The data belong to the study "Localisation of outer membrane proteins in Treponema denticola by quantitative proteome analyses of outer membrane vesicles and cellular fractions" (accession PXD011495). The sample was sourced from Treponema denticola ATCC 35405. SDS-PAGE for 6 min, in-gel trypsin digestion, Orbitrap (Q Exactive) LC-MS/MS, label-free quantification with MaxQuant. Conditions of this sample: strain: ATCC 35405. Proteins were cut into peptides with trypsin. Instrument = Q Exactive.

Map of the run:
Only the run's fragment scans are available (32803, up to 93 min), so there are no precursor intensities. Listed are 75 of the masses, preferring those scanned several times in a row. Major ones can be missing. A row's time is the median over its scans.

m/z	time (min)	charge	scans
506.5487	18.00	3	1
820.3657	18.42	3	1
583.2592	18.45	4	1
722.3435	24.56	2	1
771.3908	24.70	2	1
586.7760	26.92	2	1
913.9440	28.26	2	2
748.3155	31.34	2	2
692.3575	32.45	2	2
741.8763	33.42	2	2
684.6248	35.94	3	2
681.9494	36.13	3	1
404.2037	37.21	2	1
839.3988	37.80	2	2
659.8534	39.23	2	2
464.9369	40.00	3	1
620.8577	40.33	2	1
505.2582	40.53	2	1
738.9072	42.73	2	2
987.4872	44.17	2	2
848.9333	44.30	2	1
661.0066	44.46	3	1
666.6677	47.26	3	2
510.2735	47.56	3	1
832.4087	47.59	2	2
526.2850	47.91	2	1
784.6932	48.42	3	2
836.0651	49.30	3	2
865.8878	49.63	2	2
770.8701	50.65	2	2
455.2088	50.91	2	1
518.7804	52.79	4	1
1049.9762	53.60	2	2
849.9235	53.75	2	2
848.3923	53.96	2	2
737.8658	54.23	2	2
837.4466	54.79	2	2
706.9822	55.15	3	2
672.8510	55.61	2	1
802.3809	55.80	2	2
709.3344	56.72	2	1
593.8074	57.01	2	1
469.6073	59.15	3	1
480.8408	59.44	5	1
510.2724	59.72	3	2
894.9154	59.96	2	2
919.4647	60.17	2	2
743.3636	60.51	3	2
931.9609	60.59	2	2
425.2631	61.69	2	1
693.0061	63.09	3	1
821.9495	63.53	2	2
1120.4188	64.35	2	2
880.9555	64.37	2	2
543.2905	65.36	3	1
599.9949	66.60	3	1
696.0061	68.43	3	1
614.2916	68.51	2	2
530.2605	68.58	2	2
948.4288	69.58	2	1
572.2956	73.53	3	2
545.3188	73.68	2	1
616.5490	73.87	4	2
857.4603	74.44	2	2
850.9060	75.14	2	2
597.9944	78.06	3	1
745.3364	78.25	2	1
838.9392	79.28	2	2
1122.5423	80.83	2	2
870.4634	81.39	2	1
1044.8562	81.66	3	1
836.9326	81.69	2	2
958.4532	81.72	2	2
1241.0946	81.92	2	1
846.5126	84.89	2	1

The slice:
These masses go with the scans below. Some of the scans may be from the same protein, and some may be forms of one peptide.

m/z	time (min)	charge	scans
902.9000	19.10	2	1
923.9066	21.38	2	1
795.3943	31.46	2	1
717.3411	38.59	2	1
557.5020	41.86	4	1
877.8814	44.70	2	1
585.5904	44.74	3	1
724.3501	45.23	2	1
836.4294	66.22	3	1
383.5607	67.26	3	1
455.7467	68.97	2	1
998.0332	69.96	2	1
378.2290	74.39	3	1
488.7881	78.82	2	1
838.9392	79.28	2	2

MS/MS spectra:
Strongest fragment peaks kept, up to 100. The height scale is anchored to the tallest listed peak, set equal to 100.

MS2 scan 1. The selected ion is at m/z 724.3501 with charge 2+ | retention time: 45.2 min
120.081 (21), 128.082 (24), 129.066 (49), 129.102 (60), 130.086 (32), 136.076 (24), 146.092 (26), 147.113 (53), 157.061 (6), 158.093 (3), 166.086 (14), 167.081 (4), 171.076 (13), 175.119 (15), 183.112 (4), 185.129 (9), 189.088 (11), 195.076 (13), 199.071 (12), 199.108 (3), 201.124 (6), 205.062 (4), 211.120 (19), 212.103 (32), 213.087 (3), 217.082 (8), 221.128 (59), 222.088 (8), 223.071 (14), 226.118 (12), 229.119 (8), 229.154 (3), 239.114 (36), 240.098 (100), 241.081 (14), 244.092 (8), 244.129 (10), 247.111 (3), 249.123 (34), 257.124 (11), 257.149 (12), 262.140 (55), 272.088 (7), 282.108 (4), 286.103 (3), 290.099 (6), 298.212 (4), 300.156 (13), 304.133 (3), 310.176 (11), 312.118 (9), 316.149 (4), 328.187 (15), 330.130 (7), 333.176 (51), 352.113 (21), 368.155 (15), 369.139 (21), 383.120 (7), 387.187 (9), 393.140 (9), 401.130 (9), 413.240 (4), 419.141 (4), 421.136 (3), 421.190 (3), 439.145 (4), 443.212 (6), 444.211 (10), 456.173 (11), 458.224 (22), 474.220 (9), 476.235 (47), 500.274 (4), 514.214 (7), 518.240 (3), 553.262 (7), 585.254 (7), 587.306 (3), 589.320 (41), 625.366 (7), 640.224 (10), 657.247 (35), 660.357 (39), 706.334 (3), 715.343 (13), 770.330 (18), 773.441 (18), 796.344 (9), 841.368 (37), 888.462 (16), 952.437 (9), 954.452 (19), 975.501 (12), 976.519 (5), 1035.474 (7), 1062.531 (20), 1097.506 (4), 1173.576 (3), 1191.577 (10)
Proposed sequence: QQESSDLALE[Methyl]ADK
Probability correct: 90%
Fragment matches:
ion	m/z
y1-H2O	129.102
y1-NH3	130.086
y1	147.113
LA internal	185.129
ES-CO internal	189.088
ES-H2O internal	199.071
DL-CO internal	201.124
ES internal	217.082
DL internal	229.119
LE[Methyl]-CO internal	229.154
b2-H2O	239.114
b2-NH3	240.098
y2-H2O	244.129
b2	257.124
LE[Methyl] internal	257.149
y2	262.140
SSD-H2O internal	272.088
SSD internal	290.099
LAL internal	298.212
DLA internal	300.156
ALE[Methyl]-H2O internal	310.176
E[Methyl]AD-H2O internal	312.118
y3-NH3	316.149
ALE[Methyl] internal	328.187
E[Methyl]AD internal	330.130
y3	333.176
b3-H2O	368.155
b3-NH3	369.139
SDLA internal	387.187
DLAL internal	413.240
ESSD internal	419.141
LE[Methyl]AD internal	443.212
b4-NH3	456.173
y4-H2O	458.224
y4	476.235
y5	589.320
b6-H2O	657.247
y6	660.357
precursor-H2O++	715.343
b7-H2O	770.330
y7	773.441
b8-H2O	841.368
y8	888.462
b9-H2O	954.452
y9	975.501
y10	1062.531
b10-H2O	1097.506
y11	1191.577

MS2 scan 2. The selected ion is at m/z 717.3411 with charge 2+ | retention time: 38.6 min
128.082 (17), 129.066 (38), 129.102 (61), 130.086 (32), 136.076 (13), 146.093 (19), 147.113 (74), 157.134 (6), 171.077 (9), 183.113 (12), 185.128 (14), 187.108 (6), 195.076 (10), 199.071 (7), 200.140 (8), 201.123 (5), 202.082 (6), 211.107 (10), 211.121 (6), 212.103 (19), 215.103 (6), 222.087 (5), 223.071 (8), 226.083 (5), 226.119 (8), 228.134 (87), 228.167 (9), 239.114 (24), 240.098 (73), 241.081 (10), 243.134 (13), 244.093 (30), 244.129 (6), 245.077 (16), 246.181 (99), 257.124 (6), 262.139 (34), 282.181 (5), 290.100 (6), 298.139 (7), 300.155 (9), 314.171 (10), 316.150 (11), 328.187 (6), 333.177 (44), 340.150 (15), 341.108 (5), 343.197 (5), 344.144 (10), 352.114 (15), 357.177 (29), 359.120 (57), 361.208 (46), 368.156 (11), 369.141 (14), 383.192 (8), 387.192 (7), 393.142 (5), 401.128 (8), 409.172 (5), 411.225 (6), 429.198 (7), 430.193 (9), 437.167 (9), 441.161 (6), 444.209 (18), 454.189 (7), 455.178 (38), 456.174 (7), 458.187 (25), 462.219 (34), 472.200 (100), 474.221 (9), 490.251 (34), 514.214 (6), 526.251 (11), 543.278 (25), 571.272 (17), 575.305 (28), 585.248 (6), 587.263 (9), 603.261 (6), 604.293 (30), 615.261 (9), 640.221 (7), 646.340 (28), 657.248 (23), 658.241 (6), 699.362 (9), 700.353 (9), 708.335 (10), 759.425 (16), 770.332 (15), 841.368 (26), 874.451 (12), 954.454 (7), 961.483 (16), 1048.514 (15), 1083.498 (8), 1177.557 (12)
Relative to scan 1, the neutral mass is about 14.02 Da lighter. Recurring here: that scan's b2, y1, y2 and y3. Shifted by that mass: scan 1's y4 to 462.219, y5 to 575.305, y6 to 646.340, y7 to 759.425, y8 to 874.451.
Proposed sequence: QQESSDLALEADK
Probability correct: 99%
Fragment matches:
ion	m/z
y1-H2O	129.102
y1-NH3	130.086
y1	147.113
b2-H2O	239.114
b2-NH3	240.098
y2-H2O	244.129
b2	257.124
y2	262.139
SSD internal	290.100
DLA internal	300.155
ALE internal	314.171
y3-NH3	316.150
y3	333.177
b3-H2O	368.156
b3-NH3	369.141
LEAD internal	429.198
y4-H2O	444.209
b4-NH3	456.174
y4	462.219
y5	575.305
y6	646.340
b6-H2O	657.248
precursor-H2O++	708.335
y7	759.425
b7-H2O	770.332
b8-H2O	841.368
y8	874.451
b9-H2O	954.454
y9	961.483
y10	1048.514
b10-H2O	1083.498
y11	1177.557

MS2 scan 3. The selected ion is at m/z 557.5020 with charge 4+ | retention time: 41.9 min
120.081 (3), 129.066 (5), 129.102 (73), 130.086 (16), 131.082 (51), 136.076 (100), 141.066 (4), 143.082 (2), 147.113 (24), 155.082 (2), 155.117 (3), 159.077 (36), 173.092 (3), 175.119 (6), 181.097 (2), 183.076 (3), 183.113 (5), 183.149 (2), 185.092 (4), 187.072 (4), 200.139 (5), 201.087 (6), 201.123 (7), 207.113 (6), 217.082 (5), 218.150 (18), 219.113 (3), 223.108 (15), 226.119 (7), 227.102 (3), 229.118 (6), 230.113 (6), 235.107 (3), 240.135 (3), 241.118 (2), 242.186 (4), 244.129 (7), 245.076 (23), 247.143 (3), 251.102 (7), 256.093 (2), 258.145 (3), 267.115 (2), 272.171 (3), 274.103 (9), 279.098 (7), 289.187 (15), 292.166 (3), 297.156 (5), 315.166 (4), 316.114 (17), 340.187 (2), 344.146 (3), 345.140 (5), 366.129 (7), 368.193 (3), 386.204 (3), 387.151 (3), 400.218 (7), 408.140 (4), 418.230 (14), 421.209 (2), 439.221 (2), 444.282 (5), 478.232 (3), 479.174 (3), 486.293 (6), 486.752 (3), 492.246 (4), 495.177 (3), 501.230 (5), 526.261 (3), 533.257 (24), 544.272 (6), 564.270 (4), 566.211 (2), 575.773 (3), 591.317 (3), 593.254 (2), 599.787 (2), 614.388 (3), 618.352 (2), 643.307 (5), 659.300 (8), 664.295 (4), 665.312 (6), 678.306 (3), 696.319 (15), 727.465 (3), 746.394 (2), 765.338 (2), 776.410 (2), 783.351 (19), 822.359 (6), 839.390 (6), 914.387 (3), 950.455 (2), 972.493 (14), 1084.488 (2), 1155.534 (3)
Proposed sequence: SAADKADYKEAYMSYDEAAK
Probability correct: 99%
Fragment matches:
ion	m/z
y1-H2O	129.102
y1-NH3	130.086
a2	131.082
immonium Y	136.076
b2-H2O	141.066
AA internal	143.082
y1	147.113
b2	159.077
EA-CO internal	173.092
EA-H2O internal	183.076
AD internal	187.072
y2-H2O	200.139
EA internal	201.087
y2-NH3	201.123
AY-CO internal	207.113
DE-CO internal	217.082
y2	218.150
SY-CO internal	223.108
b3	230.113
AY internal	235.107
KE-H2O internal	240.135
DK internal	244.129
DE internal	245.076
SY internal	251.102
KE internal	258.145
DY internal	279.098
y3	289.187
YK internal	292.166
ADK internal	315.166
DEA internal	316.114
b4	345.140
SYD internal	366.129
AADK internal	386.204
DEAA internal	387.151
y4-H2O	400.218
YDE internal	408.140
y4	418.230
YKE internal	421.209
KADY internal	478.232
YDEA internal	479.174
YKEA internal	492.246
b6-H2O	526.261
y5	533.257
b6	544.272
b11++	575.773
b7	659.300
y6-H2O	678.306
y6	696.319
y7-H2O	765.338
y7	783.351
b8	822.359
y8	914.387
b9	950.455

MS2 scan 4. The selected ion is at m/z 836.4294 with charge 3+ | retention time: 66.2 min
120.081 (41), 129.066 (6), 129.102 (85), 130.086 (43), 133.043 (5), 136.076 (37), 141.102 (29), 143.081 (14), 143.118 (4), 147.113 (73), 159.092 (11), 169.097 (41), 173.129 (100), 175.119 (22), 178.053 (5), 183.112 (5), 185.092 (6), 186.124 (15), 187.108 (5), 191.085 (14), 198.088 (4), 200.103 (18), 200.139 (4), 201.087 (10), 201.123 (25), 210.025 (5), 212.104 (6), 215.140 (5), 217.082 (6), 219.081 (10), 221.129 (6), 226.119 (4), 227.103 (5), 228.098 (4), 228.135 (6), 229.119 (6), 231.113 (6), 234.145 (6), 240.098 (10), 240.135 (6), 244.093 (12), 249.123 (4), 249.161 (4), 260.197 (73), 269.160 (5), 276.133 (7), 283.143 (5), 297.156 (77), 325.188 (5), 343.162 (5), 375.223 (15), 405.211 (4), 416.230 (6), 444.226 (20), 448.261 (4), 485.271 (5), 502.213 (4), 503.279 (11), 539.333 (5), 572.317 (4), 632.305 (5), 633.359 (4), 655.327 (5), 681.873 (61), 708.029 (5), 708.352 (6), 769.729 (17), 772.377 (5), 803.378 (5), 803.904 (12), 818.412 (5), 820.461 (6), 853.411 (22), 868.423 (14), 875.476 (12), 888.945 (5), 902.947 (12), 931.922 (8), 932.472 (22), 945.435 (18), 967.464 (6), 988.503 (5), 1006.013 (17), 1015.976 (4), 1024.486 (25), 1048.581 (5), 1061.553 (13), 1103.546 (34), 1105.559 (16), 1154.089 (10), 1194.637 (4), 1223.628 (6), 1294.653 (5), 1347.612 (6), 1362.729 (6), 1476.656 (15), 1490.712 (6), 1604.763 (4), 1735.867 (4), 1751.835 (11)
Proposed sequence: SLPAQFKEEDIRFETNVQDLK
Probability correct: 99%
Fragment matches:
ion	m/z
immonium F	120.081
y1-H2O	129.102
y1-NH3	130.086
y1	147.113
a2	173.129
b2-H2O	183.112
b2	201.123
y2	260.197
PAQ internal	297.156
VQD internal	343.162
y3	375.223
FKE internal	405.211
PAQF internal	444.226
y4-H2O	485.271
KEED internal	502.213
y4	503.279
PAQFK internal	572.317
y11++	681.873
y19+++	769.729
y13++	803.904
y14++	868.423
y15++	932.472
y16++	1006.013
y18++	1105.559
y19++	1154.089
y11	1362.729
y14	1735.867

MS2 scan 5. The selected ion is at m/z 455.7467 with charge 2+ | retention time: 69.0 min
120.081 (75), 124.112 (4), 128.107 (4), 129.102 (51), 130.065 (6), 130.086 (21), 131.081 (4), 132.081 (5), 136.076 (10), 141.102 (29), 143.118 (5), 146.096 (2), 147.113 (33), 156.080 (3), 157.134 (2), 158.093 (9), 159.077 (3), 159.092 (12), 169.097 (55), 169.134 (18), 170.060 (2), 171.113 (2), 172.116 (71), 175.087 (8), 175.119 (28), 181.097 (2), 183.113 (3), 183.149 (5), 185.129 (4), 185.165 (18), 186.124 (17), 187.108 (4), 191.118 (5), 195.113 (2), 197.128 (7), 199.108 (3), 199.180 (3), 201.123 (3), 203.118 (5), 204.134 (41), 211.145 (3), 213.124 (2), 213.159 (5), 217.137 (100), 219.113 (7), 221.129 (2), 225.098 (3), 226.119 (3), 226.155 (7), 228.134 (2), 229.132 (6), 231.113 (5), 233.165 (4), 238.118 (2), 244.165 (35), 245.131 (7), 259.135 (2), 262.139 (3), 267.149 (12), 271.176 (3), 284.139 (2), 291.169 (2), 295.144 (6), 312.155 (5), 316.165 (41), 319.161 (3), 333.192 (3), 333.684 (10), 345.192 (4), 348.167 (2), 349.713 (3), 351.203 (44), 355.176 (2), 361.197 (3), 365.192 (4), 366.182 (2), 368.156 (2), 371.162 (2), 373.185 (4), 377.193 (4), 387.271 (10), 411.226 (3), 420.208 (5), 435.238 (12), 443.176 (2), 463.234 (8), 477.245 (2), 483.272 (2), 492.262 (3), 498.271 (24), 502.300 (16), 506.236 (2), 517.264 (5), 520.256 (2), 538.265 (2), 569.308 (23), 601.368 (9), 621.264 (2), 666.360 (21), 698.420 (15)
Proposed sequence: MLPAFFGK
Probability correct: 99%
Fragment matches:
ion	m/z
immonium F	120.081
y1-H2O	129.102
y1-NH3	130.086
y1	147.113
y2-H2O	186.124
y2-NH3	187.108
y2	204.134
a2	217.137
b2	245.131
PAF internal	316.165
y3-H2O	333.192
y6++	333.684
y3	351.203
AFF internal	366.182
PAFF internal	463.234
y4	498.271
PAFFG internal	520.256
y5	569.308
y6	666.360

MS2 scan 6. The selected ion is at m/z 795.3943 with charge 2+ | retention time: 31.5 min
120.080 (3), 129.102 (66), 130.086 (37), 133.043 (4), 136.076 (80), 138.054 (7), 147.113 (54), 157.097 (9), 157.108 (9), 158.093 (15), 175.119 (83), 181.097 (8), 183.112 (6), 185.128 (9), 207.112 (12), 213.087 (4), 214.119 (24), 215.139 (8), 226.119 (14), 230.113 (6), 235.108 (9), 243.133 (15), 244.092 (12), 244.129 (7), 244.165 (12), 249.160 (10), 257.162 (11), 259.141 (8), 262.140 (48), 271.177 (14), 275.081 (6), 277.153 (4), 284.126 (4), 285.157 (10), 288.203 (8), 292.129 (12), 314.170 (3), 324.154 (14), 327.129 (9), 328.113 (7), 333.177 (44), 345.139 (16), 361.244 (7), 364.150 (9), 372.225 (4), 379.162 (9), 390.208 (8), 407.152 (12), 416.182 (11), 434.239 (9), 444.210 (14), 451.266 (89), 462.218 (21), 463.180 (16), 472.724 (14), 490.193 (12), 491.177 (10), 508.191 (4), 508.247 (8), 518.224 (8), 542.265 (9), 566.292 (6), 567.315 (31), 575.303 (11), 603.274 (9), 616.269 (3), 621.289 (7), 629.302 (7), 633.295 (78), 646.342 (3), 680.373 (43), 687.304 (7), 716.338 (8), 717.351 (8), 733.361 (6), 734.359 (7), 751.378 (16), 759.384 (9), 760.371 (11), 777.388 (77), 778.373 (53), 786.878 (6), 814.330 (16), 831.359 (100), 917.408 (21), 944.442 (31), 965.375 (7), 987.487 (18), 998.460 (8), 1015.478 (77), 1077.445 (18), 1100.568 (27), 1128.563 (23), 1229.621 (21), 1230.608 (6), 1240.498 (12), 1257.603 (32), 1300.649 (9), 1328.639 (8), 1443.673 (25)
Relative to scan 2, this peptide measures about 156.11 Da heavier. Recurring here: scan 2's y1, y2, y3, y4, y5 and y6.
Proposed sequence: RQQESSDLALEADK
Probability correct: 99%
Fragment matches:
ion	m/z
y1-H2O	129.102
y1-NH3	130.086
y1	147.113
y2-H2O	244.129
y2	262.140
ALE internal	314.170
QES-H2O internal	327.129
y3	333.177
QES internal	345.139
b7++	416.182
y4-H2O	444.210
y4	462.218
b8++	472.724
b9++	508.247
b4	542.265
y5	575.303
b5	629.302
y6	646.342
b6	716.338
y13++	717.351
precursor-NH3++	786.878
b7-NH3	814.330
b7	831.359
b8	944.442
a9	987.487
b9-NH3	998.460
b9	1015.478
a10	1100.568
b10	1128.563
b11	1257.603
a12	1300.649
b12	1328.639
b13	1443.673

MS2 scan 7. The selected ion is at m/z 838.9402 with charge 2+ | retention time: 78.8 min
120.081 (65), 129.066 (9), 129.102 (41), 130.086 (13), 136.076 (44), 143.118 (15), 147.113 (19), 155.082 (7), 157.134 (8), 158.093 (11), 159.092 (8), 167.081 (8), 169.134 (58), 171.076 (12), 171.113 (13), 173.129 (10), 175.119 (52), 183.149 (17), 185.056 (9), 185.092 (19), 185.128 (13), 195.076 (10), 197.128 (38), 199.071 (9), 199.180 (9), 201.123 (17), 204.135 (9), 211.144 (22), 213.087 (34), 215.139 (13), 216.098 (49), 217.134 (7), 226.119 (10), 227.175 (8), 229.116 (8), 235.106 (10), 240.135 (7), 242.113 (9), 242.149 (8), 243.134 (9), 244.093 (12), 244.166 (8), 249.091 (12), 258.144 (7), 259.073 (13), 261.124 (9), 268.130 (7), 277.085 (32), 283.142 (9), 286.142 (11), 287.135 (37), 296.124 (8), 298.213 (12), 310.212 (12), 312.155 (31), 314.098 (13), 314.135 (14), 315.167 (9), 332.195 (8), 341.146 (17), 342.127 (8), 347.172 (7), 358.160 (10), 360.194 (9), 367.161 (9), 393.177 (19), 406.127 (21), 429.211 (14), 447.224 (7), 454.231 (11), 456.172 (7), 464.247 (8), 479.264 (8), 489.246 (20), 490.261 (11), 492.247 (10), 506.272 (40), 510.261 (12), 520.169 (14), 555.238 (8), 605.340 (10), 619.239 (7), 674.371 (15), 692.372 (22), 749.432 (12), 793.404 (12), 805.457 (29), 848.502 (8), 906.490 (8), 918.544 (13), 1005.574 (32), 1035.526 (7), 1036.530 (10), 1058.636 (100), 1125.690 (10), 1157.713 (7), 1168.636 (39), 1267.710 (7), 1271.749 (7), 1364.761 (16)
Proposed sequence: M[Oxidation]EENVPLVLNSLFR
Probability correct: 99%
Fragment matches:
ion	m/z
immonium F	120.081
y1-NH3	158.093
y1	175.119
b2-CH4SO	213.087
a2	249.091
b2-H2O	259.073
b2	277.085
VPL internal	310.212
LNS internal	315.167
b3-CH4SO	342.127
b3	406.127
b4-CH4SO	456.172
b4	520.169
b5-CH4SO	555.238
b5	619.239
y6	749.432
y7	848.502
y9	1058.636
y10	1157.713
y11	1271.749

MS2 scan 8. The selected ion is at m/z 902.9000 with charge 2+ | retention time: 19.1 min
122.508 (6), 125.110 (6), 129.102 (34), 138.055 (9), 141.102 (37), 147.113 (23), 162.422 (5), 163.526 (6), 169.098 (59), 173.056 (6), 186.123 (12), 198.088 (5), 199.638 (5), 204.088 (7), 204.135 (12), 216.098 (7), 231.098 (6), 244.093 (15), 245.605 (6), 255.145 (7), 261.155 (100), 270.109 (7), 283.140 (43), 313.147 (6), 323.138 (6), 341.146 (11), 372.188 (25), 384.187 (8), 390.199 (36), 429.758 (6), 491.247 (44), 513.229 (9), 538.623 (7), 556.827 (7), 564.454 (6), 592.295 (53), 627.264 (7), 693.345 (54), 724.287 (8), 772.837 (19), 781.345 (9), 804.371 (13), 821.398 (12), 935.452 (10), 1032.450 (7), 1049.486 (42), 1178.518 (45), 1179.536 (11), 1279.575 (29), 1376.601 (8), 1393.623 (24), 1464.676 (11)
Proposed sequence: GDAPANTENNQTTTEGGK
Probability correct: 99%
Fragment matches:
ion	m/z
y1-H2O	129.102
AP-CO internal	141.102
y1	147.113
AP internal	169.098
b2	173.056
y2-H2O	186.123
y2	204.135
a3	216.098
TE internal	231.098
b3	244.093
y3	261.155
PAN internal	283.140
b4-H2O	323.138
b4	341.146
y4-H2O	372.188
PANT internal	384.187
y4	390.199
y5	491.247
PANTE internal	513.229
y6	592.295
y7	693.345
y15-NH3++	772.837
y8-NH3	804.371
y8	821.398
y9	935.452
y10-NH3	1032.450
y10	1049.486
y11	1178.518
y12	1279.575
y13-NH3	1376.601
y13	1393.623

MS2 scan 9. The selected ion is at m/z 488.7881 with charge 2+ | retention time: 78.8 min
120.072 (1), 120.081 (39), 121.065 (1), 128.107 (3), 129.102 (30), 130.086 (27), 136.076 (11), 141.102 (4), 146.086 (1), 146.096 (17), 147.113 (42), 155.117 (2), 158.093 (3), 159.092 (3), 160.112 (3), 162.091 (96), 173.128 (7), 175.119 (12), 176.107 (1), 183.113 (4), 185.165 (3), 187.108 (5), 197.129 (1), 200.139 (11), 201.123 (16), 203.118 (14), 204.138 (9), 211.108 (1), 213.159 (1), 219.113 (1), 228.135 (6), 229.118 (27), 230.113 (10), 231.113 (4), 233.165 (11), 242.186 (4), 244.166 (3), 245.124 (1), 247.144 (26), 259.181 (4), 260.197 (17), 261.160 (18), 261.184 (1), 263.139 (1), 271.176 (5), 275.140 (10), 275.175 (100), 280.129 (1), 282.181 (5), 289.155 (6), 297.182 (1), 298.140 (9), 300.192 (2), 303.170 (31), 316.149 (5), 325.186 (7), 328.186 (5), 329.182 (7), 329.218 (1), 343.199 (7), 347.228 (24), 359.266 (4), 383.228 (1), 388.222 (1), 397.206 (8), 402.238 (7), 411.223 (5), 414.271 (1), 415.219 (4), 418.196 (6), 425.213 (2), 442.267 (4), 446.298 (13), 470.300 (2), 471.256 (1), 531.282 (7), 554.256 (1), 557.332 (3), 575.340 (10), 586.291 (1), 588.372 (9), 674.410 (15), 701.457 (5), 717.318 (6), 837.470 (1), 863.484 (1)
Proposed sequence: [Delta:H(2)C(2)]-LYVEVSLK
Probability correct: 90%
Fragment matches:
ion	m/z
y1-H2O	129.102
y1-NH3	130.086
immonium Y	136.076
y1	147.113
y2-H2O	242.186
y2	260.197
a2	275.175
VSL-H2O internal	282.181
EVS-H2O internal	298.140
VSL internal	300.192
b2	303.170
EVS internal	316.149
VEV internal	328.186
y3-H2O	329.218
y3	347.228
b3	402.238
VEVS internal	415.219
y4	446.298
b4	531.282
y5-H2O	557.332
y5	575.340
y6	674.410
y7	837.470

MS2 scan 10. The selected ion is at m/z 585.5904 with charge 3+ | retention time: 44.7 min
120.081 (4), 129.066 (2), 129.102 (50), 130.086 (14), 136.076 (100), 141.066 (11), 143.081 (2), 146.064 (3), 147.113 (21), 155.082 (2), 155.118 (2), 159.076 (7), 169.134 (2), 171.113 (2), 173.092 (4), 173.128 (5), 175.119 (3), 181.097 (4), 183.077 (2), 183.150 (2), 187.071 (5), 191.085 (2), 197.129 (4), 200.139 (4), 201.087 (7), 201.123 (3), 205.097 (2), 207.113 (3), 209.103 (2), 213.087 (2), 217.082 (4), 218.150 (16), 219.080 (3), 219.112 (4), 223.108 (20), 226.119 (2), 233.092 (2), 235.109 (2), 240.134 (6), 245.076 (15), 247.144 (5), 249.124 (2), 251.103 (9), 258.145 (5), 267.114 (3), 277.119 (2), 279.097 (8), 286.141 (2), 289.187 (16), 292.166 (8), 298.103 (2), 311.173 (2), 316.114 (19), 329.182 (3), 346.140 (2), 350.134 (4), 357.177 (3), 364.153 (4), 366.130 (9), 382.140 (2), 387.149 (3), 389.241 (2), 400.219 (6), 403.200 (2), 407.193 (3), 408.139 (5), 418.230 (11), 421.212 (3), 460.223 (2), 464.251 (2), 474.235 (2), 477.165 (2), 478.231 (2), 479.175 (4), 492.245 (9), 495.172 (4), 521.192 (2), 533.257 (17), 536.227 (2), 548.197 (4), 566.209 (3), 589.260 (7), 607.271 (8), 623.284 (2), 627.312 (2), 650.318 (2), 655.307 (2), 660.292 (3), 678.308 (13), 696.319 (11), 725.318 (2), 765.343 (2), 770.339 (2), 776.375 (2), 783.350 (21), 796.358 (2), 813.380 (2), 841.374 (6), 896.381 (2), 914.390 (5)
Against scan 3, this peptide measures about 472.23 Da lighter. The peaks in common include scan 3's y1, y2, y3, y4, y5, y6, y7 and y8. Shifted by that mass: that scan's b7 to 187.071 (b2 here), b8 to 350.134 (b3 here), b9 to 478.231 (b4 here).
Proposed sequence: ADYKEAYMSYDEAAK
Probability correct: 99%
Fragment matches:
ion	m/z
y1-H2O	129.102
y1-NH3	130.086
immonium Y	136.076
AA internal	143.081
y1	147.113
a2	159.076
EA-CO internal	173.092
EA-H2O internal	183.077
b2	187.071
MS-CO internal	191.085
y2-H2O	200.139
EA internal	201.087
y2-NH3	201.123
AY-CO internal	207.113
DE-CO internal	217.082
y2	218.150
MS internal	219.080
SY-CO internal	223.108
SY-H2O internal	233.092
AY internal	235.109
KE-H2O internal	240.134
DE internal	245.076
SY internal	251.103
KE internal	258.145
DY internal	279.097
y3	289.187
YK internal	292.166
DEA-H2O internal	298.103
KEA-H2O internal	311.173
DEA internal	316.114
KEA internal	329.182
b3	350.134
SYD internal	366.130
YMS internal	382.140
DEAA internal	387.149
y4-H2O	400.219
DYK internal	407.193
YDE internal	408.139
y4	418.230
b4-H2O	460.223
b4	478.231
YDEA internal	479.175
YKEA internal	492.245
SYDE internal	495.172
y5	533.257
b5-H2O	589.260
b5	607.271
a6	650.318
b6-H2O	660.292
b6	678.308
y6	696.319
y7-H2O	765.343
y7	783.350
a7	813.380
b7	841.374
y8-H2O	896.381
y8	914.390

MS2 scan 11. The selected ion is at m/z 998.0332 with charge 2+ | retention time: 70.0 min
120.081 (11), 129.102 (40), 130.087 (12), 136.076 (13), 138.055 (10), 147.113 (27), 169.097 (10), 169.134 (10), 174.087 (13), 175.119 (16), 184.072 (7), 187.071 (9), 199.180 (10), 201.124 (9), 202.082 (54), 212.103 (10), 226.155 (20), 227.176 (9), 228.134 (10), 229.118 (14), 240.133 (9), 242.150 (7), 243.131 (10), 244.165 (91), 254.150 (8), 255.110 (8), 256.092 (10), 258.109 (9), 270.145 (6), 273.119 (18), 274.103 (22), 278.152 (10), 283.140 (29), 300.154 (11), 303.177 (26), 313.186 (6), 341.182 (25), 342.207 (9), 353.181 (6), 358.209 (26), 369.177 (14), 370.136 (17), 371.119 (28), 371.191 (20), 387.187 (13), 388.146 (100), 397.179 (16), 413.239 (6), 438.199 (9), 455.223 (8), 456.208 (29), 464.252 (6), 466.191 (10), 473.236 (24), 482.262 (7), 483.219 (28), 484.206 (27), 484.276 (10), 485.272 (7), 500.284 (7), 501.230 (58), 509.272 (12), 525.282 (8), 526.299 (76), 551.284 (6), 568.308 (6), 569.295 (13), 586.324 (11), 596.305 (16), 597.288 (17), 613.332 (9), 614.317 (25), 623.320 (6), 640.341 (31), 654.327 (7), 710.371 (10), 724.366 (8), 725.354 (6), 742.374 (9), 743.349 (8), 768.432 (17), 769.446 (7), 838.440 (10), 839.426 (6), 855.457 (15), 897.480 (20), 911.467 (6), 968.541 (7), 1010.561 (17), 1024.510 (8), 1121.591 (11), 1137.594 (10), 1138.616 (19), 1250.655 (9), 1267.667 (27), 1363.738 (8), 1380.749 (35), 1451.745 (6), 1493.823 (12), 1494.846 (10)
Proposed sequence: NSADLILEQIEKNPANPK selected as M+1
Probability correct: 99%
Fragment matches:
ion	m/z
y1-H2O	129.102
y1-NH3	130.087
y1	147.113
PA internal	169.097
a2	174.087
b2-H2O	184.072
AD internal	187.071
LI-CO internal	199.180
DL-CO internal	201.124
b2	202.082
NP internal	212.103
y2-H2O	226.155
LI internal	227.176
DL internal	229.118
QI internal	242.150
y2	244.165
b3-H2O	255.110
b3-NH3	256.092
EQ internal	258.109
b3	273.119
SAD internal	274.103
NPA internal	283.140
ADL internal	300.154
y3-NH3	341.182
LEQ-H2O internal	353.181
y3	358.209
b4-H2O	370.136
b4-NH3	371.119
LEQ internal	371.191
SADL internal	387.187
b4	388.146
ADLI internal	413.239
a5	473.236
b5-H2O	483.219
b5-NH3	484.206
ILEQ internal	484.276
IEKN internal	485.272
b5	501.230
y5-NH3	509.272
y5	526.299
a6	586.324
b6-H2O	596.305
b6-NH3	597.288
b6	614.317
y6-NH3	623.320
y6	640.341
b7-NH3	710.371
y7	768.432
y8	897.480
y9	1010.561
y10-NH3	1121.591
y10	1138.616
y11	1267.667
y12	1380.749
b13-NH3	1451.745
y13	1493.823

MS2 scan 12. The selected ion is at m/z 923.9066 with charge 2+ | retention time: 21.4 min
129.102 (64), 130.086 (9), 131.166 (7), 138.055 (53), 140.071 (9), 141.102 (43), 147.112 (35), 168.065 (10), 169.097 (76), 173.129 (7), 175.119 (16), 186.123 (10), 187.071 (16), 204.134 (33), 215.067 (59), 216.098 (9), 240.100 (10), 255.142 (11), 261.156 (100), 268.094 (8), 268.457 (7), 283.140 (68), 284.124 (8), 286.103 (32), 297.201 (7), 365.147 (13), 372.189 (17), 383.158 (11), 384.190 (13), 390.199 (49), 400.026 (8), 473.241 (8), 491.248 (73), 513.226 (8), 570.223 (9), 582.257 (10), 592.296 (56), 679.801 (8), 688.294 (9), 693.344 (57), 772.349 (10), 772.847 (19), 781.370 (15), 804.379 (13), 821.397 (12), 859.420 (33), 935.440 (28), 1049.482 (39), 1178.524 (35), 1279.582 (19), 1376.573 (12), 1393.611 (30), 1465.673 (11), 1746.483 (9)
Compared with scan 8, this peptide measures about 42.01 Da heavier. Recurring here: that scan's y6, y7, y8, y9, y10, y11, y12 and y13. Shifted by that mass: scan 8's b2 to 215.067, b3 to 286.103, b4 to 383.158.
Proposed sequence: [Acetyl]-GDAPANTENNQTTTEGGK
Probability correct: 70%
Fragment matches:
ion	m/z
y1-H2O	129.102
y1-NH3	130.086
AP-CO internal	141.102
y1	147.112
AP internal	169.097
y2-H2O	186.123
a2	187.071
y2	204.134
b2	215.067
NT internal	216.098
y3	261.156
b3-H2O	268.094
PAN internal	283.140
DAP internal	284.124
b3	286.103
b4-H2O	365.147
y4-H2O	372.189
b4	383.158
PANT internal	384.190
y4	390.199
y5-H2O	473.241
y5	491.248
y6	592.296
y13-H2O++	688.294
y7	693.344
y15-H2O++	772.349
y15-NH3++	772.847
y15++	781.370
y8-NH3	804.379
y8	821.397
y9	935.440
y10	1049.482
y11	1178.524
y12	1279.582
y13-NH3	1376.573
y13	1393.611

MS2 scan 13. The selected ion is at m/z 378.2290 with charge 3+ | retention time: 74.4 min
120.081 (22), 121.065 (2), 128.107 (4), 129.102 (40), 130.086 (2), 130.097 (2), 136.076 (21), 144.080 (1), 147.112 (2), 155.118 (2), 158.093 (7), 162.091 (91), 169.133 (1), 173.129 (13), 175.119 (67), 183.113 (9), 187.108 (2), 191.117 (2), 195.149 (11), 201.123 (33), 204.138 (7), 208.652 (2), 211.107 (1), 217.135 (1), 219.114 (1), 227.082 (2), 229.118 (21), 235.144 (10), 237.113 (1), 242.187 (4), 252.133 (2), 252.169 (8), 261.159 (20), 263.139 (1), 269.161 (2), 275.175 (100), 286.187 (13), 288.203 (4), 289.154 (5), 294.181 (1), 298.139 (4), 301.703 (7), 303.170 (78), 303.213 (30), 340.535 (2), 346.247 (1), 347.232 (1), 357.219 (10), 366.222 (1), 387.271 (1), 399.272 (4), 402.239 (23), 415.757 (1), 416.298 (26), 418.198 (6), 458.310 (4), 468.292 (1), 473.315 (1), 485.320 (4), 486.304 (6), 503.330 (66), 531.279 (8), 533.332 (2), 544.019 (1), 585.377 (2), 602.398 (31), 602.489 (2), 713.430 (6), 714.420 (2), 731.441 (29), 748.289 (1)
Compared with scan 9, this peptide measures about 156.10 Da heavier. Shared peaks include that scan's b2, b3 and b4. Moved by the same mass: that scan's y1 to 303.213 (y2 here), y2 to 416.298 (y3 here), y3 to 503.330 (y4 here), y4 to 602.398 (y5 here), y5 to 731.441 (y6 here).
Proposed sequence: [Delta:H(2)C(2)]-LYVEVSLKR
Probability correct: 90%
Fragment matches:
ion	m/z
immonium Y	136.076
y1-NH3	158.093
SL-CO internal	173.129
y1	175.119
SL-H2O internal	183.113
VS internal	187.108
SL internal	201.123
y3++	208.652
VE-H2O internal	211.107
VE internal	229.118
YV-CO internal	235.144
LK internal	242.187
y4++	252.169
YV internal	263.139
a2	275.175
y2-NH3	286.187
y5++	301.703
b2	303.170
y2	303.213
y6-H2O++	357.219
y6++	366.222
y3-NH3	399.272
b3	402.239
y7++	415.757
y3	416.298
y4-H2O	485.320
y4-NH3	486.304
y4	503.330
b4	531.279
y5-NH3	585.377
y5	602.398
y6-H2O	713.430
y6-NH3	714.420
y6	731.441

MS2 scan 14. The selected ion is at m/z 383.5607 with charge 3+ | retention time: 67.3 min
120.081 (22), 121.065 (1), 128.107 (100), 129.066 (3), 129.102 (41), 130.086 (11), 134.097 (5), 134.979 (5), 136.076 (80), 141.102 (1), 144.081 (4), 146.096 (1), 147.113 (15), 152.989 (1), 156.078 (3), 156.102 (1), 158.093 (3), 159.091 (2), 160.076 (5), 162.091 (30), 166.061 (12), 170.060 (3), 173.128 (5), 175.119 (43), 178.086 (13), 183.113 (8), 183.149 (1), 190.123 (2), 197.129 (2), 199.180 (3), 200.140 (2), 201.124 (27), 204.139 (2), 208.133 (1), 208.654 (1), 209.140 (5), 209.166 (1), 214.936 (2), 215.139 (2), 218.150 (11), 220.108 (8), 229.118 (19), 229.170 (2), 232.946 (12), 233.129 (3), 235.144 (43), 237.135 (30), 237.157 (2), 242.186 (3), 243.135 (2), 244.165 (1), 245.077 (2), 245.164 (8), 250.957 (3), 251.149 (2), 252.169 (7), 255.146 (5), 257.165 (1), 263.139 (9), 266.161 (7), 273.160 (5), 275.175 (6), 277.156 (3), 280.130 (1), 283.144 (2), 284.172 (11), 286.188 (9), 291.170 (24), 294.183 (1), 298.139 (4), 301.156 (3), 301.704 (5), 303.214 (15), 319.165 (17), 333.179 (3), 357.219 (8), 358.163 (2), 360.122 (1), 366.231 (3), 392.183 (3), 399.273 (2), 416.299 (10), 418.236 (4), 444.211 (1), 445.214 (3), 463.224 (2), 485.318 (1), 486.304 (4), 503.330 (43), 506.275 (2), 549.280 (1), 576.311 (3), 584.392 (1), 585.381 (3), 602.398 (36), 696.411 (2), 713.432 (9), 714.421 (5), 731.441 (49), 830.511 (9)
Relative to scan 13, this peptide measures about 16.00 Da heavier. Recurring here: scan 13's y2, y3, y3++, y4, y4++, y5, y5++ and y6. Moved by the same mass: that scan's b2 to 319.165, b3 to 418.236.
Proposed sequence: [Acetyl]-LYVEVSLKR
Probability correct: 85%
Fragment matches:
ion	m/z
a1	128.107
immonium Y	136.076
b1	156.102
y1-NH3	158.093
SL-CO internal	173.128
y1	175.119
SL-H2O internal	183.113
y3-NH3++	200.140
SL internal	201.124
y3++	208.654
VE internal	229.118
YV-CO internal	235.144
LK internal	242.186
y4++	252.169
YV internal	263.139
y2-NH3	286.188
a2	291.170
b2-H2O	301.156
y5++	301.704
y2	303.214
b2	319.165
y6-H2O++	357.219
YVE internal	392.183
y3-NH3	399.273
y3	416.299
b3	418.236
y4-H2O	485.318
y4-NH3	486.304
y4	503.330
y5-H2O	584.392
y5	602.398
y6-H2O	713.432
y6-NH3	714.421
y6	731.441
y7	830.511

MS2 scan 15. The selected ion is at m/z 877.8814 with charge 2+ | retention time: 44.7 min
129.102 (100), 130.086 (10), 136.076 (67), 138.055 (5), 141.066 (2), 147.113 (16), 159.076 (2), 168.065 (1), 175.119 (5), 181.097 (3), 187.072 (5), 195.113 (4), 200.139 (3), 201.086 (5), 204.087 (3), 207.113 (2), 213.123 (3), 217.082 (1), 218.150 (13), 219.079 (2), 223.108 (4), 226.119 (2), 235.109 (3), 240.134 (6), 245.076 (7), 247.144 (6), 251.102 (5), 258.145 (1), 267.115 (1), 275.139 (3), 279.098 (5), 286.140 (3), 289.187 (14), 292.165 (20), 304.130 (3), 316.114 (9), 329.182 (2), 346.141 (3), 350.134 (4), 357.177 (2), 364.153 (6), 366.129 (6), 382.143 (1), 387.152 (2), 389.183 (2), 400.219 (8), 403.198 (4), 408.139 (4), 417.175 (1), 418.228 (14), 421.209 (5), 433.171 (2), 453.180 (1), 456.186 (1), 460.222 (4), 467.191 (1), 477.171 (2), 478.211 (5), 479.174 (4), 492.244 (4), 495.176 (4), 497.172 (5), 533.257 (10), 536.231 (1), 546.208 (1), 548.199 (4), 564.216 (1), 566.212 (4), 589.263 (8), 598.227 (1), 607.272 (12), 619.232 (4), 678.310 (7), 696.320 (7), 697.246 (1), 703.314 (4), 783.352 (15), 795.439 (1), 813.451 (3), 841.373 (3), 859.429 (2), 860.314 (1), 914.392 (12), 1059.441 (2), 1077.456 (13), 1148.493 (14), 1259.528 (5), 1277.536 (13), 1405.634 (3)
The same neutral mass as scan 10, at another charge and at about the same time. Shared peaks include scan 10's y1, y2, y3, y4, y5, y6, y7 and y8.
Proposed sequence: ADYKEAYMSYDEAAK
Probability correct: 99%
Fragment matches:
ion	m/z
y1-H2O	129.102
y1-NH3	130.086
immonium Y	136.076
y1	147.113
a2	159.076
b2	187.072
y2-H2O	200.139
EA internal	201.086
AY-CO internal	207.113
DE-CO internal	217.082
y2	218.150
MS internal	219.079
SY-CO internal	223.108
AY internal	235.109
KE-H2O internal	240.134
DE internal	245.076
SY internal	251.102
KE internal	258.145
DY internal	279.098
y3	289.187
YK internal	292.165
DEA internal	316.114
KEA internal	329.182
EAY-H2O internal	346.141
b3	350.134
EAY internal	364.153
SYD internal	366.129
YMS internal	382.143
DEAA internal	387.152
y4-H2O	400.219
YKE-H2O internal	403.198
YDE internal	408.139
y4	418.228
YKE internal	421.209
AYMS internal	453.180
b4-H2O	460.222
YDEA internal	479.174
YKEA internal	492.244
MSYD internal	497.172
y5	533.257
DYKE internal	536.231
b5-H2O	589.263
b5	607.272
b6	678.310
y6	696.320
y12++	703.314
y7	783.352
b7	841.373
y8	914.392
b9	1059.441
y9	1077.456
y10	1148.493
y11-H2O	1259.528
y11	1277.536
y12	1405.634

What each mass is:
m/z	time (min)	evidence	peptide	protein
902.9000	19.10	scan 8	GDAPANTENNQTTTEGGK	Treponemal membrane protein, putative (Q73JI6)
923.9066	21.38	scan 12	[Acetyl]-GDAPANTENNQTTTEGGK (uncertain)	Treponemal membrane protein, putative (Q73JI6), if the peptide is right
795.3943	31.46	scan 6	RQQESSDLALEADK	Treponemal membrane protein, putative (Q73JI6)
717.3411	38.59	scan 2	QQESSDLALEADK	Treponemal membrane protein, putative (Q73JI6)
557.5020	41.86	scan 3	SAADKADYKEAYMSYDEAAK	Treponemal membrane protein, putative (Q73JI6)
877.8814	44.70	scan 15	ADYKEAYMSYDEAAK	Treponemal membrane protein, putative (Q73JI6)
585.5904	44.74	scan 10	ADYKEAYMSYDEAAK	Treponemal membrane protein, putative (Q73JI6)
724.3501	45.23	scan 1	QQESSDLALE[Methyl]ADK	Treponemal membrane protein, putative (Q73JI6)
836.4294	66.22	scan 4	SLPAQFKEEDIRFETNVQDLK	Serine aminopeptidase S33 domain-containing protein (Q73PC2)
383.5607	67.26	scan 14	[Acetyl]-LYVEVSLKR	Treponemal membrane protein, putative (Q73JI6)
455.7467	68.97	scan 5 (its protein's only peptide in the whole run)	MLPAFFGK	Amino acid permease family protein (Q73RL4) (rests on one peptide)
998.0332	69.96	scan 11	NSADLILEQIEKNPANPK selected as M+1	Serine aminopeptidase S33 domain-containing protein (Q73PC2)
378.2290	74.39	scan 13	[Delta:H(2)C(2)]-LYVEVSLKR	Treponemal membrane protein, putative (Q73JI6)
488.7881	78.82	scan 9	[Delta:H(2)C(2)]-LYVEVSLK	Treponemal membrane protein, putative (Q73JI6)
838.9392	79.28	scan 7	M[Oxidation]EENVPLVLNSLFR	Serine aminopeptidase S33 domain-containing protein (Q73PC2)

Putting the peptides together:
- Scans 1, 2, 3, 6, 8, 9, 10, 13, 14 and 15: 7 peptides of Treponemal membrane protein, putative (TDE_2432, Q73JI6). These scans cover residues 244-263, 268-276, 289-302 and 339-356 of its 356 residues. Scan 12 may belong here too.
- Scans 4, 7 and 11: 3 peptides of Serine aminopeptidase S33 domain-containing protein (TDE_0877, Q73PC2). These scans cover residues 101-121, 169-186 and 204-217 of its 316 residues.